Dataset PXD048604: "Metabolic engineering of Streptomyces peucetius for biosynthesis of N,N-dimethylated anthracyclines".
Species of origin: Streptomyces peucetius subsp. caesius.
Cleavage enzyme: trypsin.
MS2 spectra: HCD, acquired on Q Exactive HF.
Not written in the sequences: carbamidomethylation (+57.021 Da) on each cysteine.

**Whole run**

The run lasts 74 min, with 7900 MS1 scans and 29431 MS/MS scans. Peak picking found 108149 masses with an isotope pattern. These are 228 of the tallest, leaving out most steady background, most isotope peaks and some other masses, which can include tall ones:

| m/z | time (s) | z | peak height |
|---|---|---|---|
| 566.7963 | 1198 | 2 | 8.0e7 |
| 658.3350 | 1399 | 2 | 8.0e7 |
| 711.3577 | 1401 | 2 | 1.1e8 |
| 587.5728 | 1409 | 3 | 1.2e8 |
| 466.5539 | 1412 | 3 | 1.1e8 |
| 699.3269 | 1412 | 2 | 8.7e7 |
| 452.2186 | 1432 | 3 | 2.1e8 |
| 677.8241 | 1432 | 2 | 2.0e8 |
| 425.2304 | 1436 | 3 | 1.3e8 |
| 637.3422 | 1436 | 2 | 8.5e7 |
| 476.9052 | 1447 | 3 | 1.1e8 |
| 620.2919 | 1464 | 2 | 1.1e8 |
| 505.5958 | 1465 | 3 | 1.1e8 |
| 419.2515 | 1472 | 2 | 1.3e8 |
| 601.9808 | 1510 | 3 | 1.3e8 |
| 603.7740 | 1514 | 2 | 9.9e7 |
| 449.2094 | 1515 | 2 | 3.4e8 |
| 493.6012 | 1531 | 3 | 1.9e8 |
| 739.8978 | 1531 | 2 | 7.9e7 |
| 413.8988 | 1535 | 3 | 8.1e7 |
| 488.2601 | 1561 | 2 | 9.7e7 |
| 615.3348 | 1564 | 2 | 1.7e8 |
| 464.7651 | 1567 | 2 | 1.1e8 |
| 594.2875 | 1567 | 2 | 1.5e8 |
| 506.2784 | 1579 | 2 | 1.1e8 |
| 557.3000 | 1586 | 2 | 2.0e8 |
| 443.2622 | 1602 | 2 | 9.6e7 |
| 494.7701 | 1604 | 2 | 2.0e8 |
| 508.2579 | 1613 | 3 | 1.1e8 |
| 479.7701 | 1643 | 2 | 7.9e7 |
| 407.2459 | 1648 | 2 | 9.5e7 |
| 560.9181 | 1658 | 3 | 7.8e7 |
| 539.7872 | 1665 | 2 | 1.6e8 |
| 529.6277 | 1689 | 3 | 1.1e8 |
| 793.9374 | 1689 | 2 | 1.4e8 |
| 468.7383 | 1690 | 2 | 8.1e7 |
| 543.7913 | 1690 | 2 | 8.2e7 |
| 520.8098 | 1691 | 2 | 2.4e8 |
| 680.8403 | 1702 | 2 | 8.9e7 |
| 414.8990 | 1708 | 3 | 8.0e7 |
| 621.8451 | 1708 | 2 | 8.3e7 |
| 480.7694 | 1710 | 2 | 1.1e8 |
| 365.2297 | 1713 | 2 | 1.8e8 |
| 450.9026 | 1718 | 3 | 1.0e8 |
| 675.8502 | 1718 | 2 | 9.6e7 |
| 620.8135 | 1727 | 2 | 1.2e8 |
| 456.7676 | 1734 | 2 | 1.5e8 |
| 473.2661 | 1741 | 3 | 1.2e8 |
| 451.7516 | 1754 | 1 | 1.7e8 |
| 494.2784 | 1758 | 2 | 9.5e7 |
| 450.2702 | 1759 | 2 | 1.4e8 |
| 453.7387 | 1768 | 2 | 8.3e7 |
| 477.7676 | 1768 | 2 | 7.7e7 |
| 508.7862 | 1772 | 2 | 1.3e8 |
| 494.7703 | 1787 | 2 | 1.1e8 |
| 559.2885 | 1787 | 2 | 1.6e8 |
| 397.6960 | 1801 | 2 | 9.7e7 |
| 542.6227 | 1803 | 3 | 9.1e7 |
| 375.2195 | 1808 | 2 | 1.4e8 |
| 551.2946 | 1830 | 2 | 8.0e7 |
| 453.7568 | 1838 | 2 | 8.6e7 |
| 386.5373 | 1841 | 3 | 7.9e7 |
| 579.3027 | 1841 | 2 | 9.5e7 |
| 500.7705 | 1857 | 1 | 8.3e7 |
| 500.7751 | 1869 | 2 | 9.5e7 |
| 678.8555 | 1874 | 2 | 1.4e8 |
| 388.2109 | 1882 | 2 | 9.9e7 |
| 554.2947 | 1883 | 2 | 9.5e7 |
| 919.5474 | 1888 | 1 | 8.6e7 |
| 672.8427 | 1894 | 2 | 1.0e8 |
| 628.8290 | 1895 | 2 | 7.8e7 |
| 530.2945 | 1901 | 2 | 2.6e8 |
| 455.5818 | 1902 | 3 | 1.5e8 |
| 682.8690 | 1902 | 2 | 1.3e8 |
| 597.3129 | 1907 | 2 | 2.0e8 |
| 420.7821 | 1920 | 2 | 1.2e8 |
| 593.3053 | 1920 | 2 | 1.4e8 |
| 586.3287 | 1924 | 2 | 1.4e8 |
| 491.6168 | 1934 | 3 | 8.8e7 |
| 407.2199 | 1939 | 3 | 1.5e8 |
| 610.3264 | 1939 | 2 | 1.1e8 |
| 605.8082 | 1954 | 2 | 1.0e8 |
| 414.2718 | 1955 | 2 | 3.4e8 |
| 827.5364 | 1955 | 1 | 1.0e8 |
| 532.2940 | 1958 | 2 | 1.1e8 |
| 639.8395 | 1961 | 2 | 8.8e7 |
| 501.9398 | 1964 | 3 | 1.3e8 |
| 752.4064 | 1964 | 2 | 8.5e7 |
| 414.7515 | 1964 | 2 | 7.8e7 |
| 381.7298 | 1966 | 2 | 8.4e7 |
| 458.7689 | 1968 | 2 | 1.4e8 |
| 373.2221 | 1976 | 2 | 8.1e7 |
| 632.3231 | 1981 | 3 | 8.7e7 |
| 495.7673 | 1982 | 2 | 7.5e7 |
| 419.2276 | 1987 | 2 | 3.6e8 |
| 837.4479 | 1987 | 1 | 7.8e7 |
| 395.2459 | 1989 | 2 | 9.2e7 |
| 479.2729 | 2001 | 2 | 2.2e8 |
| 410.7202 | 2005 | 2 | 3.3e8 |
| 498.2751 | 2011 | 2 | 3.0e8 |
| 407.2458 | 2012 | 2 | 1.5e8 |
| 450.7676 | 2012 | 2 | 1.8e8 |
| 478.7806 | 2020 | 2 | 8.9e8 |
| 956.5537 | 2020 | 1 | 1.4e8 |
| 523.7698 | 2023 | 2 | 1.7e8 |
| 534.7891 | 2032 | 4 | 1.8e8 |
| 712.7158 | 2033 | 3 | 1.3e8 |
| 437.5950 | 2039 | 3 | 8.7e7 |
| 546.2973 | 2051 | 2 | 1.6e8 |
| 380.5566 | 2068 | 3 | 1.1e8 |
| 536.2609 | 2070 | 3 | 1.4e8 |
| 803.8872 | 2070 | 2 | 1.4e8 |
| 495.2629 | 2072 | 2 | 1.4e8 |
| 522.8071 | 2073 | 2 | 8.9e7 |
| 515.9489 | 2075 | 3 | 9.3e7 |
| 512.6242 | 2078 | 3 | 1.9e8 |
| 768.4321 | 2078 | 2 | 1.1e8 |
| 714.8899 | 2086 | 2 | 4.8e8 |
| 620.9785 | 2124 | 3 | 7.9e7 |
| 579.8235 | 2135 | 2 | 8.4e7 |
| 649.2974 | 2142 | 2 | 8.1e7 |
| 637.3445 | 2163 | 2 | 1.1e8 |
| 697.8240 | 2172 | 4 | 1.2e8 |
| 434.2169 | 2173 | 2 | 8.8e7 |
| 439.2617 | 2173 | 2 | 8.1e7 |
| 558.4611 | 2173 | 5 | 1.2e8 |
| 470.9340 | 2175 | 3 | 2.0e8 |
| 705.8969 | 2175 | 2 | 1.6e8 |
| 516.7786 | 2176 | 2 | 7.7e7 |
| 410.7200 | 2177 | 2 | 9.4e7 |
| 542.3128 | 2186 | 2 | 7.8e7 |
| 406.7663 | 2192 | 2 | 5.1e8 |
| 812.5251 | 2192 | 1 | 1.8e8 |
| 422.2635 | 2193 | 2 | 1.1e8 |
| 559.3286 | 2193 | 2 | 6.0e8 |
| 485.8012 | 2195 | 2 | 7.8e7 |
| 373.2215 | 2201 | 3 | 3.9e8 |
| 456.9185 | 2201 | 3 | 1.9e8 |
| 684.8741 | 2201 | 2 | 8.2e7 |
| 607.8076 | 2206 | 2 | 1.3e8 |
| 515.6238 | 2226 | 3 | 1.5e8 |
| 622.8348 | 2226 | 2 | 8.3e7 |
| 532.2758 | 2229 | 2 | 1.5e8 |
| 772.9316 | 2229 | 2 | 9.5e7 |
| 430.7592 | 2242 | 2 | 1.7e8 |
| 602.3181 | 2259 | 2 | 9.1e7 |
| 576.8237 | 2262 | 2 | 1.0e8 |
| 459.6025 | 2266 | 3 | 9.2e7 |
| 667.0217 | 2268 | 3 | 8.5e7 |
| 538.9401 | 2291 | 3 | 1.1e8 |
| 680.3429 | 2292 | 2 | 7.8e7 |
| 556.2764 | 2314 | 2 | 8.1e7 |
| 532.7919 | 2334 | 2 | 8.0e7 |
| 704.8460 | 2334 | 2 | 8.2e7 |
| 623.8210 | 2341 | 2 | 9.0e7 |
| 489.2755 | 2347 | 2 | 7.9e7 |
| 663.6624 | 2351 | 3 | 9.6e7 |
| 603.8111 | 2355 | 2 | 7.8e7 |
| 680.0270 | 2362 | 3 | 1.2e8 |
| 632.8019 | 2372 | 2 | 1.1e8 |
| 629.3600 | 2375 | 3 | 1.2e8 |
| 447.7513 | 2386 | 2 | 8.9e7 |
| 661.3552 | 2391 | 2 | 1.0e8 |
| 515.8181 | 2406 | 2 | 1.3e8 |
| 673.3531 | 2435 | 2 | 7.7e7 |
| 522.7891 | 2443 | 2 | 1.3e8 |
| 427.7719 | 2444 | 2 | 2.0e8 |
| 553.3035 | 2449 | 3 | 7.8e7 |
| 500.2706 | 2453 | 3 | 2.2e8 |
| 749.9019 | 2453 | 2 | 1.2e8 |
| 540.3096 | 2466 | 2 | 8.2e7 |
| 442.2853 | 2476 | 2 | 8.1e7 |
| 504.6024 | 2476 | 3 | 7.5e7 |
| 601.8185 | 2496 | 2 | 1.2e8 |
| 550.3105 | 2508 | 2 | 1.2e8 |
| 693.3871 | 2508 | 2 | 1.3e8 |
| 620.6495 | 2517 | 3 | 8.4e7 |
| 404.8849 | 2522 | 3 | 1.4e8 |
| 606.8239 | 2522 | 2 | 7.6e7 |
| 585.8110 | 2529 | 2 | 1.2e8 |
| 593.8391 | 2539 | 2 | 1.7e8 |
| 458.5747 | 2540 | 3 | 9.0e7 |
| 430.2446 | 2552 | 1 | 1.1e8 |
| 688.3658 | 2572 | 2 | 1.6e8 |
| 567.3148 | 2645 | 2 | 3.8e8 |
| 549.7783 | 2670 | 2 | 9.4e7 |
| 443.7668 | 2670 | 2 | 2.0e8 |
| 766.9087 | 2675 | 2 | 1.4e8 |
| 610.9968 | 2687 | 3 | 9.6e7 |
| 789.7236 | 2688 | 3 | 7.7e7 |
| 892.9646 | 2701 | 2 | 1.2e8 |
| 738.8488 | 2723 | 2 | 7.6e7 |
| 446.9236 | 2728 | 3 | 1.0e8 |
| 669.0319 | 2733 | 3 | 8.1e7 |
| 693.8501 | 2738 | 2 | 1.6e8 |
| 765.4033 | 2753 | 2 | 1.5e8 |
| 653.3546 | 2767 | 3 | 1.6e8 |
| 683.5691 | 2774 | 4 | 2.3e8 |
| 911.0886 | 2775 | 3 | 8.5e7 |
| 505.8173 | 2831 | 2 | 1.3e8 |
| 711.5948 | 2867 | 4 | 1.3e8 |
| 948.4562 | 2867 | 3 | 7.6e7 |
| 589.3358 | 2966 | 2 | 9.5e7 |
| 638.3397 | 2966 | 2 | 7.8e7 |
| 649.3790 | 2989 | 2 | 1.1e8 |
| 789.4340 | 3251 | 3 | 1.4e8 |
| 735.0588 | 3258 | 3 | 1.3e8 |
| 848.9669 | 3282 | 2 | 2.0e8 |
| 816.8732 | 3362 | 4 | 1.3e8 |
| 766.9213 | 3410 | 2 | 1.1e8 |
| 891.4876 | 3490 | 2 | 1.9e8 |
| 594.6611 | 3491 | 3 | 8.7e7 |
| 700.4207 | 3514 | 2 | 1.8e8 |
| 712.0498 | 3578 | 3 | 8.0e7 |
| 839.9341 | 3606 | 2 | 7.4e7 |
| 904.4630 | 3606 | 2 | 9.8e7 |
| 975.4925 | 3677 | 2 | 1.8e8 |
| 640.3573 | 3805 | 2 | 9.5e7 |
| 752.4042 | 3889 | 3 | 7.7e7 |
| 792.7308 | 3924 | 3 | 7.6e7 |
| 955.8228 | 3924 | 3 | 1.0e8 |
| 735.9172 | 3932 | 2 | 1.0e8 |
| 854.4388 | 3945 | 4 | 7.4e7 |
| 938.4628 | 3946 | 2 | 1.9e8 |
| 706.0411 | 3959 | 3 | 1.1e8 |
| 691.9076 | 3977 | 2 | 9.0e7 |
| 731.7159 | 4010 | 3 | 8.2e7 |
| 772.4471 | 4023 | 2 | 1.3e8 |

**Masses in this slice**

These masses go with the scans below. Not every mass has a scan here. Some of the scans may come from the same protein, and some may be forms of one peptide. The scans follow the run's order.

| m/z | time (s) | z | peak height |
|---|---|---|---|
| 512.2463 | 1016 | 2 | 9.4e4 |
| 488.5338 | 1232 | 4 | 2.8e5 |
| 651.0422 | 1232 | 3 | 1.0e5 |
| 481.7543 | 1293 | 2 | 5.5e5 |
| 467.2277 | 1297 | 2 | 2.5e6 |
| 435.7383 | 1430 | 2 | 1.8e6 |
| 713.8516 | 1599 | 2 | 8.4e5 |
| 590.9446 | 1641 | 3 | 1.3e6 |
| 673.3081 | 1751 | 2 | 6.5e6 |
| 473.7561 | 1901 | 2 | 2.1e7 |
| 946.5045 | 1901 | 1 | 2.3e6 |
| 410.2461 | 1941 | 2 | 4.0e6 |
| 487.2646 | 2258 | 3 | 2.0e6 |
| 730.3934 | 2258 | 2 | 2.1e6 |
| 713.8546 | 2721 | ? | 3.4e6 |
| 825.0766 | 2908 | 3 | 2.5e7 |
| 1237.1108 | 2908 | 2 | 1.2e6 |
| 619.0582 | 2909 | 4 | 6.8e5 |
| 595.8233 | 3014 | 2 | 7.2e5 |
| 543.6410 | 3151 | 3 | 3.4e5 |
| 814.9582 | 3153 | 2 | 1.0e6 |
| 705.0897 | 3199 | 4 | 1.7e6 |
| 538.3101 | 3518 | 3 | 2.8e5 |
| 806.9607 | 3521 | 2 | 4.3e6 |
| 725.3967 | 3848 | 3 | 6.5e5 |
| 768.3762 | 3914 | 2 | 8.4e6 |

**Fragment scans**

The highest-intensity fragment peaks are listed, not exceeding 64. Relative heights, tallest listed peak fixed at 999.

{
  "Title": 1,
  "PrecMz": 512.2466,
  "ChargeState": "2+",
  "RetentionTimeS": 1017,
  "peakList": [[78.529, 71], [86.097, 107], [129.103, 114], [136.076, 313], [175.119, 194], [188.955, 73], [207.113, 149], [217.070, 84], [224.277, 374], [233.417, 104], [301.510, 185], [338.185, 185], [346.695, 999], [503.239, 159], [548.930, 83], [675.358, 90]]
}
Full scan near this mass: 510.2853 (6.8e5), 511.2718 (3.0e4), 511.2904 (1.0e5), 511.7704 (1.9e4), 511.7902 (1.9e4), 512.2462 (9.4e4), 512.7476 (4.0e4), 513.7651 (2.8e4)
Rank 1: none found

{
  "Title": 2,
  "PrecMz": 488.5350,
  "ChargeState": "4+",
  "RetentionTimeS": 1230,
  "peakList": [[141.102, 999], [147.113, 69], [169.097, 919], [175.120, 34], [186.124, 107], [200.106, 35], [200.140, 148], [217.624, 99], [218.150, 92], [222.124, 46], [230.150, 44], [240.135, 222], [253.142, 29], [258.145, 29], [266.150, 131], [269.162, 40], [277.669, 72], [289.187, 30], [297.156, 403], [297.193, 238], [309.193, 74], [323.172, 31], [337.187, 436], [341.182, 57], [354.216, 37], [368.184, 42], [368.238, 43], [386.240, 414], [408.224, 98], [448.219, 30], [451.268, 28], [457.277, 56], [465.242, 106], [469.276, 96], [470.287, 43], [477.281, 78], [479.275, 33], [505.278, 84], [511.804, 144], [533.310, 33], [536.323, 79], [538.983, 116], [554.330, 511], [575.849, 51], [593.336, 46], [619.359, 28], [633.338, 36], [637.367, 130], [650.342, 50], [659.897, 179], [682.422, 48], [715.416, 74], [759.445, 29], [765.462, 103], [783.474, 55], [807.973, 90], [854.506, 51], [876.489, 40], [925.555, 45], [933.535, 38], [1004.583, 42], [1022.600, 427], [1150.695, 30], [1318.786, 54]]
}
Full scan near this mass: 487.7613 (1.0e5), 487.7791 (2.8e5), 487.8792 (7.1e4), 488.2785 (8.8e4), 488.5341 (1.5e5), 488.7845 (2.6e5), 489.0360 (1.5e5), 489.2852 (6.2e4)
Rank 1: PAPAPAQPAKPAATKPAPAAK
Confidence: secure, 99%
Marked peaks: {"a2": 141.102, "y1": 147.113, "b2": 169.097, "y2-H2O": 200.140, "y2": 218.150, "TK internal": 230.150, "APA internal": 240.135, "b3": 266.150, "y6^2": 277.669, "y3": 289.187, "PAQ internal": 297.156, "PAK internal": 297.193, "a4": 309.193, "b4": 337.187, "PAAT internal": 341.182, "y4": 386.240, "PAPAA internal": 408.224, "y5": 457.277, "PAATK internal": 469.276, "a6": 477.281, "b6": 505.278, "y11^2": 511.804, "PAKPAA internal": 536.323, "y17^3": 538.983, "y6": 554.330, "y12^2": 575.849, "b7": 633.338, "y14^2": 659.897, "y7": 682.422, "y15-NH3^2": 715.416, "y16^2": 759.445, "y8-H2O": 765.462, "y8": 783.474, "y17^2": 807.973, "y9": 854.506, "y10": 925.555, "y11-H2O": 1004.583, "y11": 1022.600, "y12": 1150.695, "y14": 1318.786}

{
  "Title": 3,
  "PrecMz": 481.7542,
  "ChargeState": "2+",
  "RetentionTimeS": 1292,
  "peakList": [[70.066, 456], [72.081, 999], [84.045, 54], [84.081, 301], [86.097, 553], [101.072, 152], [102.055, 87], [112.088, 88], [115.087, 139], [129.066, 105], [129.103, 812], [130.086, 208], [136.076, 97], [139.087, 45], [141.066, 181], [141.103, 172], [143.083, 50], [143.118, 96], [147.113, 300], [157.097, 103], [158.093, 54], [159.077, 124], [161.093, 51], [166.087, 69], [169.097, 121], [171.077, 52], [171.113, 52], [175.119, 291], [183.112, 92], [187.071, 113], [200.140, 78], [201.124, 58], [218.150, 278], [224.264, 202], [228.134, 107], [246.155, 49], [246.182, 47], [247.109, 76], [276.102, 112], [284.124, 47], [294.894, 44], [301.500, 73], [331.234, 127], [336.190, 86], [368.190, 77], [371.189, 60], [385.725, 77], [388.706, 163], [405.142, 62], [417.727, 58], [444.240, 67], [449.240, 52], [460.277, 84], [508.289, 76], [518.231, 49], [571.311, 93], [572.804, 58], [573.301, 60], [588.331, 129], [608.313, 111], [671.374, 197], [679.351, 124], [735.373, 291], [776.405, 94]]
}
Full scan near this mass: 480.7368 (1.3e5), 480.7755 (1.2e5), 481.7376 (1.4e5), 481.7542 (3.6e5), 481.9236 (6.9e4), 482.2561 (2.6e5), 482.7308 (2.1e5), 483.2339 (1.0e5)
Rank 1: AGVM[Oxidation]QEIAK
Confidence: secure, 99%
Marked peaks: {"imm. V": 72.081, "imm. E-H2O": 84.045, "imm. K-NH3": 84.081, "imm. L/I": 86.097, "a2": 101.072, "imm. E": 102.055, "b2": 129.066, "y1-H2O": 129.103, "y1-NH3": 130.086, "y1": 147.113, "a3": 200.140, "y2-NH3": 201.124, "y2": 218.150, "b3": 228.134, "y3": 331.234, "y6-CH4SO^2": 336.190, "y6^2": 368.190, "y7-CH4SO^2": 385.725, "M[Oxidation]QE internal": 405.142, "y7^2": 417.727, "y4": 460.277, "M[Oxidation]QEI internal": 518.231, "y5-NH3": 571.311, "y5": 588.331, "y6-CH4SO": 671.374, "y6": 735.373}

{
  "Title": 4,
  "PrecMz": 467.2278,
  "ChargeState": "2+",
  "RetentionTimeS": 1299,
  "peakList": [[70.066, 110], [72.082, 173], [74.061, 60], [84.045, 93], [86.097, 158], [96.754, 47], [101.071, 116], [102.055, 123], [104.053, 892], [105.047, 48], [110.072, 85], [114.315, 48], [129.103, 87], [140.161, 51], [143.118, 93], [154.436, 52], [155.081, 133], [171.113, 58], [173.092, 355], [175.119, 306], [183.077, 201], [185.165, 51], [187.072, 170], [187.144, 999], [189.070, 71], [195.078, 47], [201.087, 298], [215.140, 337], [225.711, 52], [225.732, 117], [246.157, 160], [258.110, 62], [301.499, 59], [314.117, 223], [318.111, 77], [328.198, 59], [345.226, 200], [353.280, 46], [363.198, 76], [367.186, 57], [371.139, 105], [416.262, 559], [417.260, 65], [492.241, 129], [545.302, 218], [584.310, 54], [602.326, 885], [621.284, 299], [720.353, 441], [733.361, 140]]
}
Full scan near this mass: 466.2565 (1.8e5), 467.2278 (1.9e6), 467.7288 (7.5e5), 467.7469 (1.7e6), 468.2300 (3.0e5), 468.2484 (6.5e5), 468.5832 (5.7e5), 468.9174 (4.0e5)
Rank 1: EAMGEAVAR
Confidence: secure, 99%
Marked peaks: {"imm. V": 72.082, "imm. E-H2O": 84.045, "a1": 102.055, "imm. M": 104.053, "AV-CO internal": 143.118, "AV internal": 171.113, "a2": 173.092, "y1": 175.119, "b2-H2O": 183.077, "GE internal": 187.072, "MG internal": 189.070, "b2": 201.087, "y2": 246.157, "GEA internal": 258.110, "b3-H2O": 314.117, "MGE internal": 318.111, "y3-NH3": 328.198, "y3": 345.226, "y7^2": 367.186, "b4-H2O": 371.139, "y4": 416.262, "y5": 545.302, "y6-H2O": 584.310, "y6": 602.326, "y7": 733.361}

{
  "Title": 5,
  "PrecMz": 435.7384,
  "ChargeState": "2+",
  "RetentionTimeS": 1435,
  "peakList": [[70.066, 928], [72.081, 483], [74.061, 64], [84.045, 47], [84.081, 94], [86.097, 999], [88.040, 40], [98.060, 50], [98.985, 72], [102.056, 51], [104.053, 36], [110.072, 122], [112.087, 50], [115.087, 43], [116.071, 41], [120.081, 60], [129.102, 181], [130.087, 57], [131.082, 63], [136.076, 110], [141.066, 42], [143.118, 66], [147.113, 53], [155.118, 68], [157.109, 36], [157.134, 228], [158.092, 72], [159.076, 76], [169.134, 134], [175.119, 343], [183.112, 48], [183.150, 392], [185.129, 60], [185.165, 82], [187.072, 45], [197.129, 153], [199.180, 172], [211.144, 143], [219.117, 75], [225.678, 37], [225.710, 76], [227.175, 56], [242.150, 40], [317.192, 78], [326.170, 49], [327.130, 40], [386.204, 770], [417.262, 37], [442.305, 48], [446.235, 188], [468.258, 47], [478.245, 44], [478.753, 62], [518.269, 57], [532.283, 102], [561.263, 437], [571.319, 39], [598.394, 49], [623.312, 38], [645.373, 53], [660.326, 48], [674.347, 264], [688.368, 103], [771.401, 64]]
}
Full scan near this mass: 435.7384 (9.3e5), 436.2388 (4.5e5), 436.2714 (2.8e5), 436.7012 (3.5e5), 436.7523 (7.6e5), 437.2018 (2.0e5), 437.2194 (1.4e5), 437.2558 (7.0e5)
Rank 1: VPLDEAAR
Confidence: secure, 99%
Marked peaks: {"imm. P": 70.066, "imm. V": 72.081, "imm. E-H2O": 84.045, "imm. L/I": 86.097, "imm. D": 88.040, "imm. E": 102.056, "imm. R-NH3": 112.087, "y1-H2O": 157.109, "y1-NH3": 158.092, "a2": 169.134, "y1": 175.119, "PL-CO internal": 183.150, "b2": 197.129, "PL internal": 211.144, "y3": 317.192, "PLD internal": 326.170, "y7^2": 386.204, "y4": 446.235, "y5": 561.263, "y6": 674.347, "y7": 771.401}

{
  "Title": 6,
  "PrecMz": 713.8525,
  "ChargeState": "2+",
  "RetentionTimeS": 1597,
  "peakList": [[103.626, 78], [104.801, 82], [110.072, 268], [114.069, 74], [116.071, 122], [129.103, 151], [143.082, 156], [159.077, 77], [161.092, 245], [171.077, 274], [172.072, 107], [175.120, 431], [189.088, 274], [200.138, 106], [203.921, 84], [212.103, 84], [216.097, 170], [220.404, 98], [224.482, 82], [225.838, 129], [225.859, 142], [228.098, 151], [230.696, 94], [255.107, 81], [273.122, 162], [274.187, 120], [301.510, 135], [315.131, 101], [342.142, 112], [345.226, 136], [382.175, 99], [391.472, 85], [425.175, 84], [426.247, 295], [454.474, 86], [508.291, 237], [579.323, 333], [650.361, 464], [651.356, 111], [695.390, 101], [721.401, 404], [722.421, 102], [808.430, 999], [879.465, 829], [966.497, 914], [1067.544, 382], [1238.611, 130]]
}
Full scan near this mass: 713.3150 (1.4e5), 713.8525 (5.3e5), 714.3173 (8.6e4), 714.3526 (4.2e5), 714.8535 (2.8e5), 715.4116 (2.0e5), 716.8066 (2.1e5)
Rank 1: no peptide assigned

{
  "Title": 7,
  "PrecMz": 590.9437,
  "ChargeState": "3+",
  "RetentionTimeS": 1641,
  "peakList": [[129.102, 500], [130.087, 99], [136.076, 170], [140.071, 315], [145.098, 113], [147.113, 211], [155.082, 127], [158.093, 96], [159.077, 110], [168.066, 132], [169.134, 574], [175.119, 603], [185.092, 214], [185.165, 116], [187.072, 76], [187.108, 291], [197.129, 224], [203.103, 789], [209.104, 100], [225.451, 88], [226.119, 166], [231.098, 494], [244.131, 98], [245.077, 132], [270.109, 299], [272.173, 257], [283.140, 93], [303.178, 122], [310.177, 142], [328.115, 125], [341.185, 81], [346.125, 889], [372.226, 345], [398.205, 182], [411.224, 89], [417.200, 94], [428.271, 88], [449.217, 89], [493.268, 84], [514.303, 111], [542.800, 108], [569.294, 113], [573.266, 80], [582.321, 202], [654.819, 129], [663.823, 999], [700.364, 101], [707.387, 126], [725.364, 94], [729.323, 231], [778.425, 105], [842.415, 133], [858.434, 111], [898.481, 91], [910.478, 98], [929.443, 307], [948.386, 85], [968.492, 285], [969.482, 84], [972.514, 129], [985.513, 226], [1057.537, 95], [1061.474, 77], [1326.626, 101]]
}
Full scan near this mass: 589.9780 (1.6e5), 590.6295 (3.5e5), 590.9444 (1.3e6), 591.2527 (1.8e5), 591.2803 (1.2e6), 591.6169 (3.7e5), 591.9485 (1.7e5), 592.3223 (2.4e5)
Rank 1: TEDVPGDKSICGTTYK
Confidence: probable, 90%
Marked peaks: {"y1-H2O": 129.102, "y1-NH3": 130.087, "imm. Y": 136.076, "y1": 147.113, "a2": 203.103, "b2": 231.098, "PGD internal": 270.109, "y2": 310.177, "b3-H2O": 328.115, "b3": 346.125, "PGDK internal": 398.205, "y3": 411.224, "y5": 569.294, "y12-H2O^2": 654.819, "y12^2": 663.823, "y6": 729.323, "y7": 842.415, "y8": 929.443, "y9": 1057.537}

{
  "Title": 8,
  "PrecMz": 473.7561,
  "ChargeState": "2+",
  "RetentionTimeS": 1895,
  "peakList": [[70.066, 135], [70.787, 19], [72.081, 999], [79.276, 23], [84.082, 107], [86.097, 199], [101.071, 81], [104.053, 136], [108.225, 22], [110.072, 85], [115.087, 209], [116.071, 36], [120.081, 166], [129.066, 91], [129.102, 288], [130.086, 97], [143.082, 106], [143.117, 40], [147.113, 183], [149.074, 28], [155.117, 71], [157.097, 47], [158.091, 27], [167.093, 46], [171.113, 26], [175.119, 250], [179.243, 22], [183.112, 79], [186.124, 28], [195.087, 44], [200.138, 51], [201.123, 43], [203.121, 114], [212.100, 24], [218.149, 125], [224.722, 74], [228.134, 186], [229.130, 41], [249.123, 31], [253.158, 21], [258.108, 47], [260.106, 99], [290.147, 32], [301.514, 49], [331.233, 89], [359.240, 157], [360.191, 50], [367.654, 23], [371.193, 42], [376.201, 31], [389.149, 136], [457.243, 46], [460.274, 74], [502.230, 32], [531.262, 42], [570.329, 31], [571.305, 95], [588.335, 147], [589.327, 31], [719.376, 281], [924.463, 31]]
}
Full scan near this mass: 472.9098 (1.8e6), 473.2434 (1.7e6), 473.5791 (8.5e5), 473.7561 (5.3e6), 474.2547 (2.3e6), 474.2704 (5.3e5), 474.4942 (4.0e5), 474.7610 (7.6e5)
Relative to scan 3, this peptide measures about 16.00 Da lighter. Shared peaks include that scan's b2, b3, y1, y2, y3, y4 and y5. Moved by the same mass, divided by the ion's charge: that scan's y6 to 719.376, y6^2 to 360.191.
Rank 1: AGVMQEIAK
Confidence: secure, 99%
Marked peaks: {"imm. V": 72.081, "imm. K-NH3": 84.082, "imm. L/I": 86.097, "a2": 101.071, "imm. M": 104.053, "b2": 129.066, "y1-H2O": 129.102, "y1-NH3": 130.086, "y1": 147.113, "GV internal": 157.097, "a3": 200.138, "y2-NH3": 201.123, "y2": 218.149, "b3": 228.134, "QE internal": 258.108, "MQ internal": 260.106, "y3": 331.233, "y6^2": 360.191, "QEI internal": 371.193, "MQE internal": 389.149, "y4": 460.274, "MQEI internal": 502.230, "y5-H2O": 570.329, "y5-NH3": 571.305, "y5": 588.335, "y6": 719.376}

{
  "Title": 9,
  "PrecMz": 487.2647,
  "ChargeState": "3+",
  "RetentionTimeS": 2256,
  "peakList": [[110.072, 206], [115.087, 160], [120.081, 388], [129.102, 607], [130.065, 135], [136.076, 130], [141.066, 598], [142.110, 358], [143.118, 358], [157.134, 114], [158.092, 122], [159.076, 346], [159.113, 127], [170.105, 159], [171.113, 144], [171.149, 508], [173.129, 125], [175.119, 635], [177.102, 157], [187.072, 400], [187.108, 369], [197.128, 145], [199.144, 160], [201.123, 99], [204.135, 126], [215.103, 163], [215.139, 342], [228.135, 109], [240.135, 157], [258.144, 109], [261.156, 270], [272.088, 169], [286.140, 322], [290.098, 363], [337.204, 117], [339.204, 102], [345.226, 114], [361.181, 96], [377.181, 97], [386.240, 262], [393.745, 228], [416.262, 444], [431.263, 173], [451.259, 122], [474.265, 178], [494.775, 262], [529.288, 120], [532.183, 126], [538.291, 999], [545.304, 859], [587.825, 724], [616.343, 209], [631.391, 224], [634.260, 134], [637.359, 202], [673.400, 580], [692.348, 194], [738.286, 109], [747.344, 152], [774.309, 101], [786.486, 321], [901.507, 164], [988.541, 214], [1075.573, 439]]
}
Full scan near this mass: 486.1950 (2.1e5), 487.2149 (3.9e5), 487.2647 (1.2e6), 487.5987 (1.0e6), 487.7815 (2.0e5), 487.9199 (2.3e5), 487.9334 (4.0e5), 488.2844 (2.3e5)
Rank 1: ADVVSSDLKEAGLR
Confidence: secure, 99%
Marked peaks: {"GL-CO internal": 143.118, "y1-NH3": 158.092, "a2": 159.076, "VS-CO internal": 159.113, "GL internal": 171.113, "VV-CO internal": 171.149, "y1": 175.119, "b2": 187.072, "VS internal": 187.108, "VV internal": 199.144, "DV internal": 215.103, "a3": 258.144, "SSD-H2O internal": 272.088, "b3": 286.140, "SSD internal": 290.098, "y6^2": 337.204, "y3": 345.226, "y7^2": 393.745, "y4": 416.262, "y8^2": 451.259, "y9^2": 494.775, "y10-H2O^2": 529.288, "y10^2": 538.291, "y5": 545.304, "y11^2": 587.825, "y12^2": 637.359, "y6": 673.400, "y7": 786.486, "y8": 901.507, "y9": 988.541, "y10": 1075.573}

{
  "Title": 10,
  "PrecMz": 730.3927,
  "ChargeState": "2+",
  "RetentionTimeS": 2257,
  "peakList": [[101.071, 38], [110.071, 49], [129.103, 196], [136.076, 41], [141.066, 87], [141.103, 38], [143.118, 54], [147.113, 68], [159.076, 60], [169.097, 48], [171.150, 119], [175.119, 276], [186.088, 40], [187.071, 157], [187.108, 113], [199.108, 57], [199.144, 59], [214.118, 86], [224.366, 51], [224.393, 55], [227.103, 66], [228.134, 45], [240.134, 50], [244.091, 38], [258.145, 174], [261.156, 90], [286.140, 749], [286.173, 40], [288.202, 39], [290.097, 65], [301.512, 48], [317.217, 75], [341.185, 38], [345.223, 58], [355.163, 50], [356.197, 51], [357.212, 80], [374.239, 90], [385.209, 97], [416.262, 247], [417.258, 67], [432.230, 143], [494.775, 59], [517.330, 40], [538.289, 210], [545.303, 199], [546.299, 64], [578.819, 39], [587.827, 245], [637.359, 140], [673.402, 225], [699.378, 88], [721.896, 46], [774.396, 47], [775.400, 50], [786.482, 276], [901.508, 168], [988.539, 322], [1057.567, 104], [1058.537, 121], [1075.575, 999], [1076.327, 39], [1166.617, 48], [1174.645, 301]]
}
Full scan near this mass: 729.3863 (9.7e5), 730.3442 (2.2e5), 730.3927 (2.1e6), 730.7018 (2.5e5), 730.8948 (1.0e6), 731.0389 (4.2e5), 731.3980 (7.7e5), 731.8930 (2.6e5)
Same neutral mass as scan 9, in a different charge state and at about the same time. Recurring here: that scan's y7, y8, y9, y9^2, y10, y10^2, y11^2 and y12^2.
Rank 1: ADVVSSDLKEAGLR
Confidence: secure, 99%
Marked peaks: {"a2": 159.076, "VS-H2O internal": 169.097, "VV-CO internal": 171.150, "y1": 175.119, "b2": 187.071, "VS internal": 187.108, "VV internal": 199.144, "a3": 258.145, "b3": 286.140, "y2": 288.202, "SSD internal": 290.097, "y3": 345.223, "a4": 357.212, "b4": 385.209, "y4": 416.262, "y9^2": 494.775, "y10^2": 538.289, "y5": 545.303, "y11-H2O^2": 578.819, "y11^2": 587.827, "y12^2": 637.359, "y6": 673.402, "y7": 786.482, "y8": 901.508, "y9": 988.539, "y10-H2O": 1057.567, "y10-NH3": 1058.537, "y10": 1075.575, "y11": 1174.645}

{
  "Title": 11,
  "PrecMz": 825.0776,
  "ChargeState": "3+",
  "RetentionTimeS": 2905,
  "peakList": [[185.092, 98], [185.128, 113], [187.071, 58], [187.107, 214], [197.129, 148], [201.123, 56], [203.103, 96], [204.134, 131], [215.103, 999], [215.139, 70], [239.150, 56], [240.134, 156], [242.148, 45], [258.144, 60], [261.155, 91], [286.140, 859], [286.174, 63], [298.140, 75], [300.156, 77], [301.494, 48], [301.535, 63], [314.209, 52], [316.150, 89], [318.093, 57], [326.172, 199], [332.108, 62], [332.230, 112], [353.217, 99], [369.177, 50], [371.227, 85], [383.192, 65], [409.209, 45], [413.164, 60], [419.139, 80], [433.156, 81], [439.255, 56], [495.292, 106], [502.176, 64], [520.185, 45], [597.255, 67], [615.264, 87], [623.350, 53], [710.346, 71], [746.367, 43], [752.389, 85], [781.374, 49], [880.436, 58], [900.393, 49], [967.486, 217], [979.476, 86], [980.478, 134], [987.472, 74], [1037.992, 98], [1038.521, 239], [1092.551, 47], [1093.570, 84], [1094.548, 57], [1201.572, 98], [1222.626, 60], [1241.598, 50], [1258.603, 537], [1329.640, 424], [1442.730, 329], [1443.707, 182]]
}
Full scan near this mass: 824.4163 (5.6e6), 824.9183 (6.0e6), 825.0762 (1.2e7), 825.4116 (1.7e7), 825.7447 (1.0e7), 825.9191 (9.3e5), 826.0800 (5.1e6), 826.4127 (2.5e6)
Rank 1: VDALTTDDSILAGYASQEQYKGK
Confidence: secure, 99%
Marked peaks: {"TT-H2O internal": 185.092, "AL internal": 185.128, "DA internal": 187.071, "a2": 187.107, "LT-H2O internal": 197.129, "SI internal": 201.123, "TT internal": 203.103, "y2": 204.134, "b2": 215.103, "LT internal": 215.139, "LAG internal": 242.148, "a3": 258.144, "b3": 286.140, "ALT internal": 286.174, "DSI-H2O internal": 298.140, "DAL internal": 300.156, "SIL internal": 314.209, "DSI internal": 316.150, "DDS internal": 318.093, "TDD internal": 332.108, "y3": 332.230, "TDDS internal": 419.139, "TTDD internal": 433.156, "y4": 495.292, "y5": 623.350, "y6": 752.389, "b9-H2O": 900.393, "y8": 967.486, "y18^2": 987.472, "y19^2": 1037.992, "y9": 1038.521, "y20^2": 1094.548, "y10": 1201.572, "y11": 1258.603, "y12": 1329.640, "y13": 1442.730}

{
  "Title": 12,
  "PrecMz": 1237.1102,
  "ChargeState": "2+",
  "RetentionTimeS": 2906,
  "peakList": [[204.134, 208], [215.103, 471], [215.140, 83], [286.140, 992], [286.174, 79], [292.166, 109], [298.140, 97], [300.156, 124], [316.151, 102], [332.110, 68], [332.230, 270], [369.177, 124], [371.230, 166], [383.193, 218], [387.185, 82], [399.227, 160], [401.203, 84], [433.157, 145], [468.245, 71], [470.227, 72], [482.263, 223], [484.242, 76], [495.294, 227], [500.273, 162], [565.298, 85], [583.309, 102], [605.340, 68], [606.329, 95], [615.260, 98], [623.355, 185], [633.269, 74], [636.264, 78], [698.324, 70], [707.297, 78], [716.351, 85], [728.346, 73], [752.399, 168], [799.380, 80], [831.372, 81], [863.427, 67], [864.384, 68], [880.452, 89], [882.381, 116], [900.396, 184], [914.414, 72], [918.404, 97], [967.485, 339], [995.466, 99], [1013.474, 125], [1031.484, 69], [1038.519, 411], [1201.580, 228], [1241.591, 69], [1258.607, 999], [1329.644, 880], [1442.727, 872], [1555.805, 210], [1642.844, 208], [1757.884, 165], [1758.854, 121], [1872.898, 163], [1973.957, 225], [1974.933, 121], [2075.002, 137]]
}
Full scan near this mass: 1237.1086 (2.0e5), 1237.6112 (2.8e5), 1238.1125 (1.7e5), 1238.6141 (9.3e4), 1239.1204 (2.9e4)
Same neutral mass as scan 11, in a different charge state and at about the same time. The peaks in common include scan 11's y5, y6, y8, y9, y10, y11, y12 and y13.
Rank 1: VDALTTDDSILAGYASQEQYKGK
Confidence: secure, 99%
Marked peaks: {"y2": 204.134, "b2": 215.103, "LT internal": 215.140, "b3": 286.140, "ALT internal": 286.174, "YK internal": 292.166, "DSI-H2O internal": 298.140, "DAL internal": 300.156, "DSI internal": 316.151, "TDD internal": 332.110, "y3": 332.230, "a4": 371.230, "b4": 399.227, "DALT internal": 401.203, "TTDD internal": 433.157, "b5-H2O": 482.263, "y4": 495.294, "b5": 500.273, "b6-H2O": 583.309, "y5-NH3": 606.329, "y5": 623.355, "b7": 716.351, "y6": 752.399, "b8": 831.372, "y7-NH3": 863.427, "y7": 880.452, "b9-H2O": 900.396, "b9": 918.404, "y8": 967.485, "b10-H2O": 1013.474, "b10": 1031.484, "y9": 1038.519, "y10": 1201.580, "y11-NH3": 1241.591, "y11": 1258.607, "y12": 1329.644, "y13": 1442.727, "y14": 1555.805, "y15": 1642.844, "y16": 1757.884, "y17": 1872.898, "y18": 1973.957, "y19": 2075.002}

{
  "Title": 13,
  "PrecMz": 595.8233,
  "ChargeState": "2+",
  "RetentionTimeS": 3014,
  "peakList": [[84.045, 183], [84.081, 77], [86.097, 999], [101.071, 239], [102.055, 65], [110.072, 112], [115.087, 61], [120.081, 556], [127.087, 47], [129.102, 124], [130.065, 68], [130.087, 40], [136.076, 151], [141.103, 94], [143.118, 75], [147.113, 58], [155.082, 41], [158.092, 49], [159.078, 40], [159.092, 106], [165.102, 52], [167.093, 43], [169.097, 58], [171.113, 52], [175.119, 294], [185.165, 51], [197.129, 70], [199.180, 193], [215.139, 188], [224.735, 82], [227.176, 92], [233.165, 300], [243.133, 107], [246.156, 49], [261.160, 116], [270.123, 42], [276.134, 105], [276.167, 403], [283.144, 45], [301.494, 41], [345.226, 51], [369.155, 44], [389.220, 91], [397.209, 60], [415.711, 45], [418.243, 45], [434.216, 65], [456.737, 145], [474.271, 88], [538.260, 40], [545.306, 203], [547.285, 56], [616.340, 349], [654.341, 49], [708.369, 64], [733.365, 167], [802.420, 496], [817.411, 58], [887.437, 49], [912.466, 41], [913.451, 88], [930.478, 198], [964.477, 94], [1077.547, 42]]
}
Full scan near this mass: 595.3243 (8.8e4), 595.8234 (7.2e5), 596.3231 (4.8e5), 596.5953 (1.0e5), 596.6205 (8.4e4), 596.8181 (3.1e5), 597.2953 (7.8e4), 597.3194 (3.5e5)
Rank 1: IFQWAAEVAR
Confidence: secure, 99%
Marked peaks: {"imm. E-H2O": 84.045, "imm. L/I": 86.097, "imm. Q": 101.071, "imm. E": 102.055, "imm. F": 120.081, "VA-CO internal": 143.118, "y1-NH3": 158.092, "imm. W": 159.092, "VA internal": 171.113, "y1": 175.119, "a2": 233.165, "y2": 246.156, "b2": 261.160, "FQ internal": 276.134, "y3": 345.226, "b3": 389.220, "y8-H2O^2": 456.737, "y4": 474.271, "y5": 545.306, "y6": 616.340, "y7": 802.420, "y8-H2O": 912.466, "y8-NH3": 913.451, "y8": 930.478, "y9": 1077.547}

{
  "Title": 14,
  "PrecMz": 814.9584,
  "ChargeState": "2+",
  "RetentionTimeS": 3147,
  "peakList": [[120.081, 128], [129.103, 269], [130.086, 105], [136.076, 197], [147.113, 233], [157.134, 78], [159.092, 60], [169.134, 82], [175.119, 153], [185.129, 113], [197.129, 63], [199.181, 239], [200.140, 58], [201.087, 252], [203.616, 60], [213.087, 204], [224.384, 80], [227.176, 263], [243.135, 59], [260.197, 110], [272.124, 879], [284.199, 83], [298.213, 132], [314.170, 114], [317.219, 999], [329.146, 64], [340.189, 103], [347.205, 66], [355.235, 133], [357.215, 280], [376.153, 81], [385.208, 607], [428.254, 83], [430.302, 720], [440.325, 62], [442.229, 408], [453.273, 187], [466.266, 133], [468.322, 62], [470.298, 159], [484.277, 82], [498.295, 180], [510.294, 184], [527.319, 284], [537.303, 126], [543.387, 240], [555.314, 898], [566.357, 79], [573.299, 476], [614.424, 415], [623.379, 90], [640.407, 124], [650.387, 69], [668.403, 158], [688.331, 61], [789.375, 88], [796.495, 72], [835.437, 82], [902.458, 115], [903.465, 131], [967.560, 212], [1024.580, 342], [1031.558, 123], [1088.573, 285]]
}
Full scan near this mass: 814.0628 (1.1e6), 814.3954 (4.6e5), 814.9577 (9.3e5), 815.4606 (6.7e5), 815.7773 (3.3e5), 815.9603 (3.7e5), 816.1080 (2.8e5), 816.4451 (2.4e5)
Rank 1: LLASGVGPVALEVTM[Oxidation]R
Confidence: probable, 90%
Marked peaks: {"y1": 175.119, "a2": 199.181, "b2": 227.176, "b3": 298.213, "y7": 835.437, "y9-CH4SO": 967.560, "y10-CH4SO": 1024.580, "y9": 1031.558, "y10": 1088.573}
Likely also present: FLNAGQTCVAPDYVLTDPETAR/3 at m/z 813.40, with y3 347.205, y5 573.299, y6 688.331, y7 789.375, y8 902.458

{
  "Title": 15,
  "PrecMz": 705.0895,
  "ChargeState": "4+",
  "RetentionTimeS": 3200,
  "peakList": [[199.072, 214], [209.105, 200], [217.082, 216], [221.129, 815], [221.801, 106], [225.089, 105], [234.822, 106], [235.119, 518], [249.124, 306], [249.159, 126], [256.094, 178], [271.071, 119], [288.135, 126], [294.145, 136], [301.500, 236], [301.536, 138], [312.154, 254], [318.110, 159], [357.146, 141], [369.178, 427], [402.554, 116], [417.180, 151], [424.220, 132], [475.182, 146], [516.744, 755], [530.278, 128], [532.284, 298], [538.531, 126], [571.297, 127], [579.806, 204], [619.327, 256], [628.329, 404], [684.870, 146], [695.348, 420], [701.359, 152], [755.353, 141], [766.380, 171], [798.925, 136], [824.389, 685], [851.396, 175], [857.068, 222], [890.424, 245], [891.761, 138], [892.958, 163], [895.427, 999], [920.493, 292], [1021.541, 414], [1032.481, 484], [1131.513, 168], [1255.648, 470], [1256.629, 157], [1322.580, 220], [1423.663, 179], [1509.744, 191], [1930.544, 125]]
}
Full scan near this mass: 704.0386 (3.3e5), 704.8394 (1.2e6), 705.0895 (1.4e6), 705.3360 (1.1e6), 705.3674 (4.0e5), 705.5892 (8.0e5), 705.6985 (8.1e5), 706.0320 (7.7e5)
Rank 1: FTGSEIASRFPDFDTIHAEYTGQRA isolated at M+1
Confidence: probable, 90%
Marked peaks: {"a2": 221.129, "b2": 249.124, "b3-H2O": 288.135, "PDFD internal": 475.182, "y9^2": 516.744, "y5": 532.284, "y6": 695.348, "y7": 824.389, "y24^3": 890.424, "y8": 895.427, "y9": 1032.481}

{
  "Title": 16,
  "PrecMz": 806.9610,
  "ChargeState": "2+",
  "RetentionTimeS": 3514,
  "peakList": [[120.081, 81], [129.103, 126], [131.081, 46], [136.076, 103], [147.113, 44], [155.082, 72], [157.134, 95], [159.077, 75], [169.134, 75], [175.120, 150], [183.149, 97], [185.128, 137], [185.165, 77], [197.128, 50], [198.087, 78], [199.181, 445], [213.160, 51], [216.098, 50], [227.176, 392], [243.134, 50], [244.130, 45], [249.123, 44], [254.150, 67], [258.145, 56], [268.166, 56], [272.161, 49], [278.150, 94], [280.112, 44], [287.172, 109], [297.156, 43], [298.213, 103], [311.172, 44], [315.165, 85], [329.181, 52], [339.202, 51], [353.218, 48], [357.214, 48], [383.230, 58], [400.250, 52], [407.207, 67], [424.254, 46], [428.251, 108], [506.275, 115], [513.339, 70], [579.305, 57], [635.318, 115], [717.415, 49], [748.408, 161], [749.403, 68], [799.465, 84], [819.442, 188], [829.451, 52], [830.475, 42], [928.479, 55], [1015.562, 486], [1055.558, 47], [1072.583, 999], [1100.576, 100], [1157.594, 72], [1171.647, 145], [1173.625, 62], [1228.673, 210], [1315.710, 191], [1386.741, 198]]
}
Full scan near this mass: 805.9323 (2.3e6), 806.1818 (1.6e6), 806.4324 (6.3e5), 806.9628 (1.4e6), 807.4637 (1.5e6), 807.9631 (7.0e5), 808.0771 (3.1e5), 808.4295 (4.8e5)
Compared with scan 14, this peptide measures about 15.99 Da lighter. Recurring here: that scan's b2, b3 and y1. Moved by the same mass: scan 14's y7 to 819.442, y9 to 1015.562, y10 to 1072.583.
Rank 1: LLASGVGPVALEVTMR
Confidence: secure, 99%
Marked peaks: {"AS-CO internal": 131.081, "GP internal": 155.082, "LA-CO internal": 157.134, "AS internal": 159.077, "PV-CO internal": 169.134, "y1": 175.120, "LA internal": 185.128, "PV internal": 197.128, "ASG-H2O internal": 198.087, "a2": 199.181, "ASG internal": 216.098, "b2": 227.176, "LE internal": 243.134, "SGV internal": 244.130, "VGP internal": 254.150, "PVA internal": 268.166, "LAS internal": 272.161, "b3": 298.213, "GVGP internal": 311.172, "ASGV internal": 315.165, "LASG internal": 329.181, "VGPV internal": 353.218, "y3": 407.207, "b5-H2O": 424.254, "y4": 506.275, "y5": 635.318, "y6": 748.408, "y7": 819.442, "y9": 1015.562, "y10-NH3": 1055.558, "y10": 1072.583, "y11": 1171.647, "y12": 1228.673, "y13": 1315.710, "y14": 1386.741}

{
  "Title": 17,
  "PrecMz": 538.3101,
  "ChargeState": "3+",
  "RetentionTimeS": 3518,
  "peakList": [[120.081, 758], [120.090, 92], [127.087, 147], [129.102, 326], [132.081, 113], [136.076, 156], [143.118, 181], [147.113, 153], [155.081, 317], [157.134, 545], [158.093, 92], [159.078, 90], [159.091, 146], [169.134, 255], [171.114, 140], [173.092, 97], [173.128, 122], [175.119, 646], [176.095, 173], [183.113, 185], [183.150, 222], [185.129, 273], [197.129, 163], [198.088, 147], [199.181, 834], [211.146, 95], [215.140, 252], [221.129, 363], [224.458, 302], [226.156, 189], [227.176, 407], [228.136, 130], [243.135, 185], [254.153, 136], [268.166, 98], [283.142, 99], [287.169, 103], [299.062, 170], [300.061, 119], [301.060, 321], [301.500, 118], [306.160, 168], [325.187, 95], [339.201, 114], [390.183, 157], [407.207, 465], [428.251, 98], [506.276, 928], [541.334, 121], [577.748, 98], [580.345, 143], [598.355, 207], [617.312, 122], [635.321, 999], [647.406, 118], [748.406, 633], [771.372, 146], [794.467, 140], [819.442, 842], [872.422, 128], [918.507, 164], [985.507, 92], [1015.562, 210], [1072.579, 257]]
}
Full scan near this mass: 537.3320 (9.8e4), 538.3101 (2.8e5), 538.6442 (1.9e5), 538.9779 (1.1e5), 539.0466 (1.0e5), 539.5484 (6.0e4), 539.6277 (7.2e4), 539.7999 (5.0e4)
The same neutral mass as scan 16, at another charge and at about the same time. The peaks in common include scan 16's y1, y3, y4, y5, y6, y7, y9 and y10.
Rank 1: LLASGVGPVALEVTMR
Confidence: secure, 99%
Marked peaks: {"GP-CO internal": 127.087, "VA-CO internal": 143.118, "GP internal": 155.081, "LA-CO internal": 157.134, "y1-NH3": 158.093, "AS internal": 159.078, "PV-CO internal": 169.134, "VA internal": 171.114, "y1": 175.119, "LA internal": 185.129, "PV internal": 197.129, "a2": 199.181, "LE-CO internal": 215.140, "b2": 227.176, "LE internal": 243.135, "PVA internal": 268.166, "y2": 306.160, "GPVA internal": 325.187, "y3-NH3": 390.183, "y3": 407.207, "y4": 506.276, "b6": 541.334, "b7-H2O": 580.345, "b7": 598.355, "y5-H2O": 617.312, "y5": 635.321, "y6": 748.406, "y7": 819.442, "y8": 918.507, "y9": 1015.562, "y10": 1072.579}

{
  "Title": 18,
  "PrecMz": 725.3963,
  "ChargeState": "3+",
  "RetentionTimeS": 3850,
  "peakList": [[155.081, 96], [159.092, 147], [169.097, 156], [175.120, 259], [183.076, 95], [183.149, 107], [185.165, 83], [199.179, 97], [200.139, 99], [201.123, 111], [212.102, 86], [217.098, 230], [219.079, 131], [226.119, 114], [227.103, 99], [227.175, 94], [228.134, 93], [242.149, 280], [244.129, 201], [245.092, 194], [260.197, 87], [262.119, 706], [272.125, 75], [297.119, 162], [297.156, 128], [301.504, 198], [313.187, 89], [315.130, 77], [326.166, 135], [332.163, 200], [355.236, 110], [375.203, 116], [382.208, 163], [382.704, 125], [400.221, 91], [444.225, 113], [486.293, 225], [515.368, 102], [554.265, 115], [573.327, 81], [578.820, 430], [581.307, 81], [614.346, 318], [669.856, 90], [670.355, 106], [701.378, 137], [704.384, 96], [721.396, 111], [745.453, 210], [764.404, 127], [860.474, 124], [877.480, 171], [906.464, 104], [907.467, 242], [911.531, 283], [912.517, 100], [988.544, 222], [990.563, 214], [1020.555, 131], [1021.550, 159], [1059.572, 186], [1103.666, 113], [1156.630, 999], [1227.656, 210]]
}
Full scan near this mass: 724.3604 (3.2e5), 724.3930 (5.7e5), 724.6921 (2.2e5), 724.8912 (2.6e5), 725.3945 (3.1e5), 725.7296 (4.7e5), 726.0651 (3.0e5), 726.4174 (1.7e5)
Rank 1: FNLSMLLQAPAGADTEKLVR
Confidence: secure, 99%
Marked peaks: {"y1": 175.120, "PAG internal": 226.119, "b2-NH3": 245.092, "b2": 262.119, "QAP internal": 297.156, "LQA internal": 313.187, "AGAD internal": 315.130, "LSM internal": 332.163, "LLQ internal": 355.236, "b3": 375.203, "b4-H2O": 444.225, "y4": 515.368, "y11^2": 578.820, "y12^2": 614.346, "y13-NH3^2": 669.856, "y13-NH3^2 iso1": 670.355, "y6": 745.453, "y7": 860.474, "y9": 988.544, "y10": 1059.572, "y11": 1156.630, "y12": 1227.656}

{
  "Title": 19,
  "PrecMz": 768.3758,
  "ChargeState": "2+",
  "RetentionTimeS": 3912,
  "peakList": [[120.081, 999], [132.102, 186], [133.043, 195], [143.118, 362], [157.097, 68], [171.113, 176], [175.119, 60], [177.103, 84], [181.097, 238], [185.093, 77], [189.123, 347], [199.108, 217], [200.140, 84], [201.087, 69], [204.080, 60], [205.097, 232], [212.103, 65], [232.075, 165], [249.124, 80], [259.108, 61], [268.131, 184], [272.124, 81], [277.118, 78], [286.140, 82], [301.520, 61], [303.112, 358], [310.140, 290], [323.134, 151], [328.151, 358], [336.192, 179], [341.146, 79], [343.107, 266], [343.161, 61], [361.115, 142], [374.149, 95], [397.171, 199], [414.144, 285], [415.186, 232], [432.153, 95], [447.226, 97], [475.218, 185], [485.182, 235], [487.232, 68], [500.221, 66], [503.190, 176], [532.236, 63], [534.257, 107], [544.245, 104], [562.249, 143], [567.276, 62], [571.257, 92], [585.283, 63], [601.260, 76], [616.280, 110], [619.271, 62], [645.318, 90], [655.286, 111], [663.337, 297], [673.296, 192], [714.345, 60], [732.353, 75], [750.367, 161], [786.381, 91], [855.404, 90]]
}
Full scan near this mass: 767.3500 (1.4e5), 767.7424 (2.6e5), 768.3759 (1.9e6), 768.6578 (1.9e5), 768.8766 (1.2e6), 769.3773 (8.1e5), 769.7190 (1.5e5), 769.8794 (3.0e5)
Rank 1: EACAALGLSPTEFGI
Confidence: secure, 99%
Marked peaks: {"imm. F": 120.081, "y1": 132.102, "imm. C(cam)": 133.043, "SP-CO internal": 157.097, "y2-H2O": 171.113, "FG-CO internal": 177.103, "PT-H2O internal": 181.097, "SP internal": 185.093, "y2": 189.123, "PT internal": 199.108, "b2": 201.087, "AC-CO internal": 204.080, "FG internal": 205.097, "AC internal": 232.075, "EF-CO internal": 249.124, "EF-H2O internal": 259.108, "SPT-H2O internal": 268.131, "EF internal": 277.118, "SPT internal": 286.140, "ACA internal": 303.112, "PTE-H2O internal": 310.140, "PTE internal": 328.151, "y3": 336.192, "b3-H2O": 343.107, "b3": 361.115, "ACAA internal": 374.149, "b4-H2O": 414.144, "SPTE internal": 415.186, "b4": 432.153, "y4-H2O": 447.226, "PTEF internal": 475.218, "b5-H2O": 485.182, "b5": 503.190, "PTEFG internal": 532.236, "b6": 616.280, "y6-H2O": 645.318, "b7-H2O": 655.286, "y6": 663.337, "b7": 673.296, "y7-H2O": 732.353, "y7": 750.367, "b8": 786.381, "b9-H2O": 855.404}

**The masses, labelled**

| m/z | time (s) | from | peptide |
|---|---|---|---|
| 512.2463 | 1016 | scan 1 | unassigned |
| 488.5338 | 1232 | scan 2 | PAPAPAQPAKPAATKPAPAAK |
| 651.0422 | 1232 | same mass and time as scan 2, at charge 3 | PAPAPAQPAKPAATKPAPAAK |
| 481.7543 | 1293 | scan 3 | AGVM[Oxidation]QEIAK |
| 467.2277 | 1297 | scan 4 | EAMGEAVAR |
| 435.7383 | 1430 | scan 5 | VPLDEAAR |
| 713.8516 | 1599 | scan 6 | unassigned |
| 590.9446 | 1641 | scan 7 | TEDVPGDKSICGTTYK |
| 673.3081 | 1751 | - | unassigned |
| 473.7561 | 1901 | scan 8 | AGVMQEIAK |
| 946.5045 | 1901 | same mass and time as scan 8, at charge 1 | AGVMQEIAK |
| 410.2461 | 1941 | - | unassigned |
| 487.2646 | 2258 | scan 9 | ADVVSSDLKEAGLR |
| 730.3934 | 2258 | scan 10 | ADVVSSDLKEAGLR |
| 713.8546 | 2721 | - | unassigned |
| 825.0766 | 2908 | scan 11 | VDALTTDDSILAGYASQEQYKGK |
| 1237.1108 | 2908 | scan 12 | VDALTTDDSILAGYASQEQYKGK |
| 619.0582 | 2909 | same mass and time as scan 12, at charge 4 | VDALTTDDSILAGYASQEQYKGK |
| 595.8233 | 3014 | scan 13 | IFQWAAEVAR |
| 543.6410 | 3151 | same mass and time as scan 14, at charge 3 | LLASGVGPVALEVTM[Oxidation]R |
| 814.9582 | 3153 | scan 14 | LLASGVGPVALEVTM[Oxidation]R |
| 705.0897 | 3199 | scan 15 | FTGSEIASRFPDFDTIHAEYTGQRA isolated at M+1 |
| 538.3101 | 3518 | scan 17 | LLASGVGPVALEVTMR |
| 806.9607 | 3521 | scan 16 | LLASGVGPVALEVTMR |
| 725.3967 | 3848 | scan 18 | FNLSMLLQAPAGADTEKLVR |
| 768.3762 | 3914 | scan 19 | EACAALGLSPTEFGI |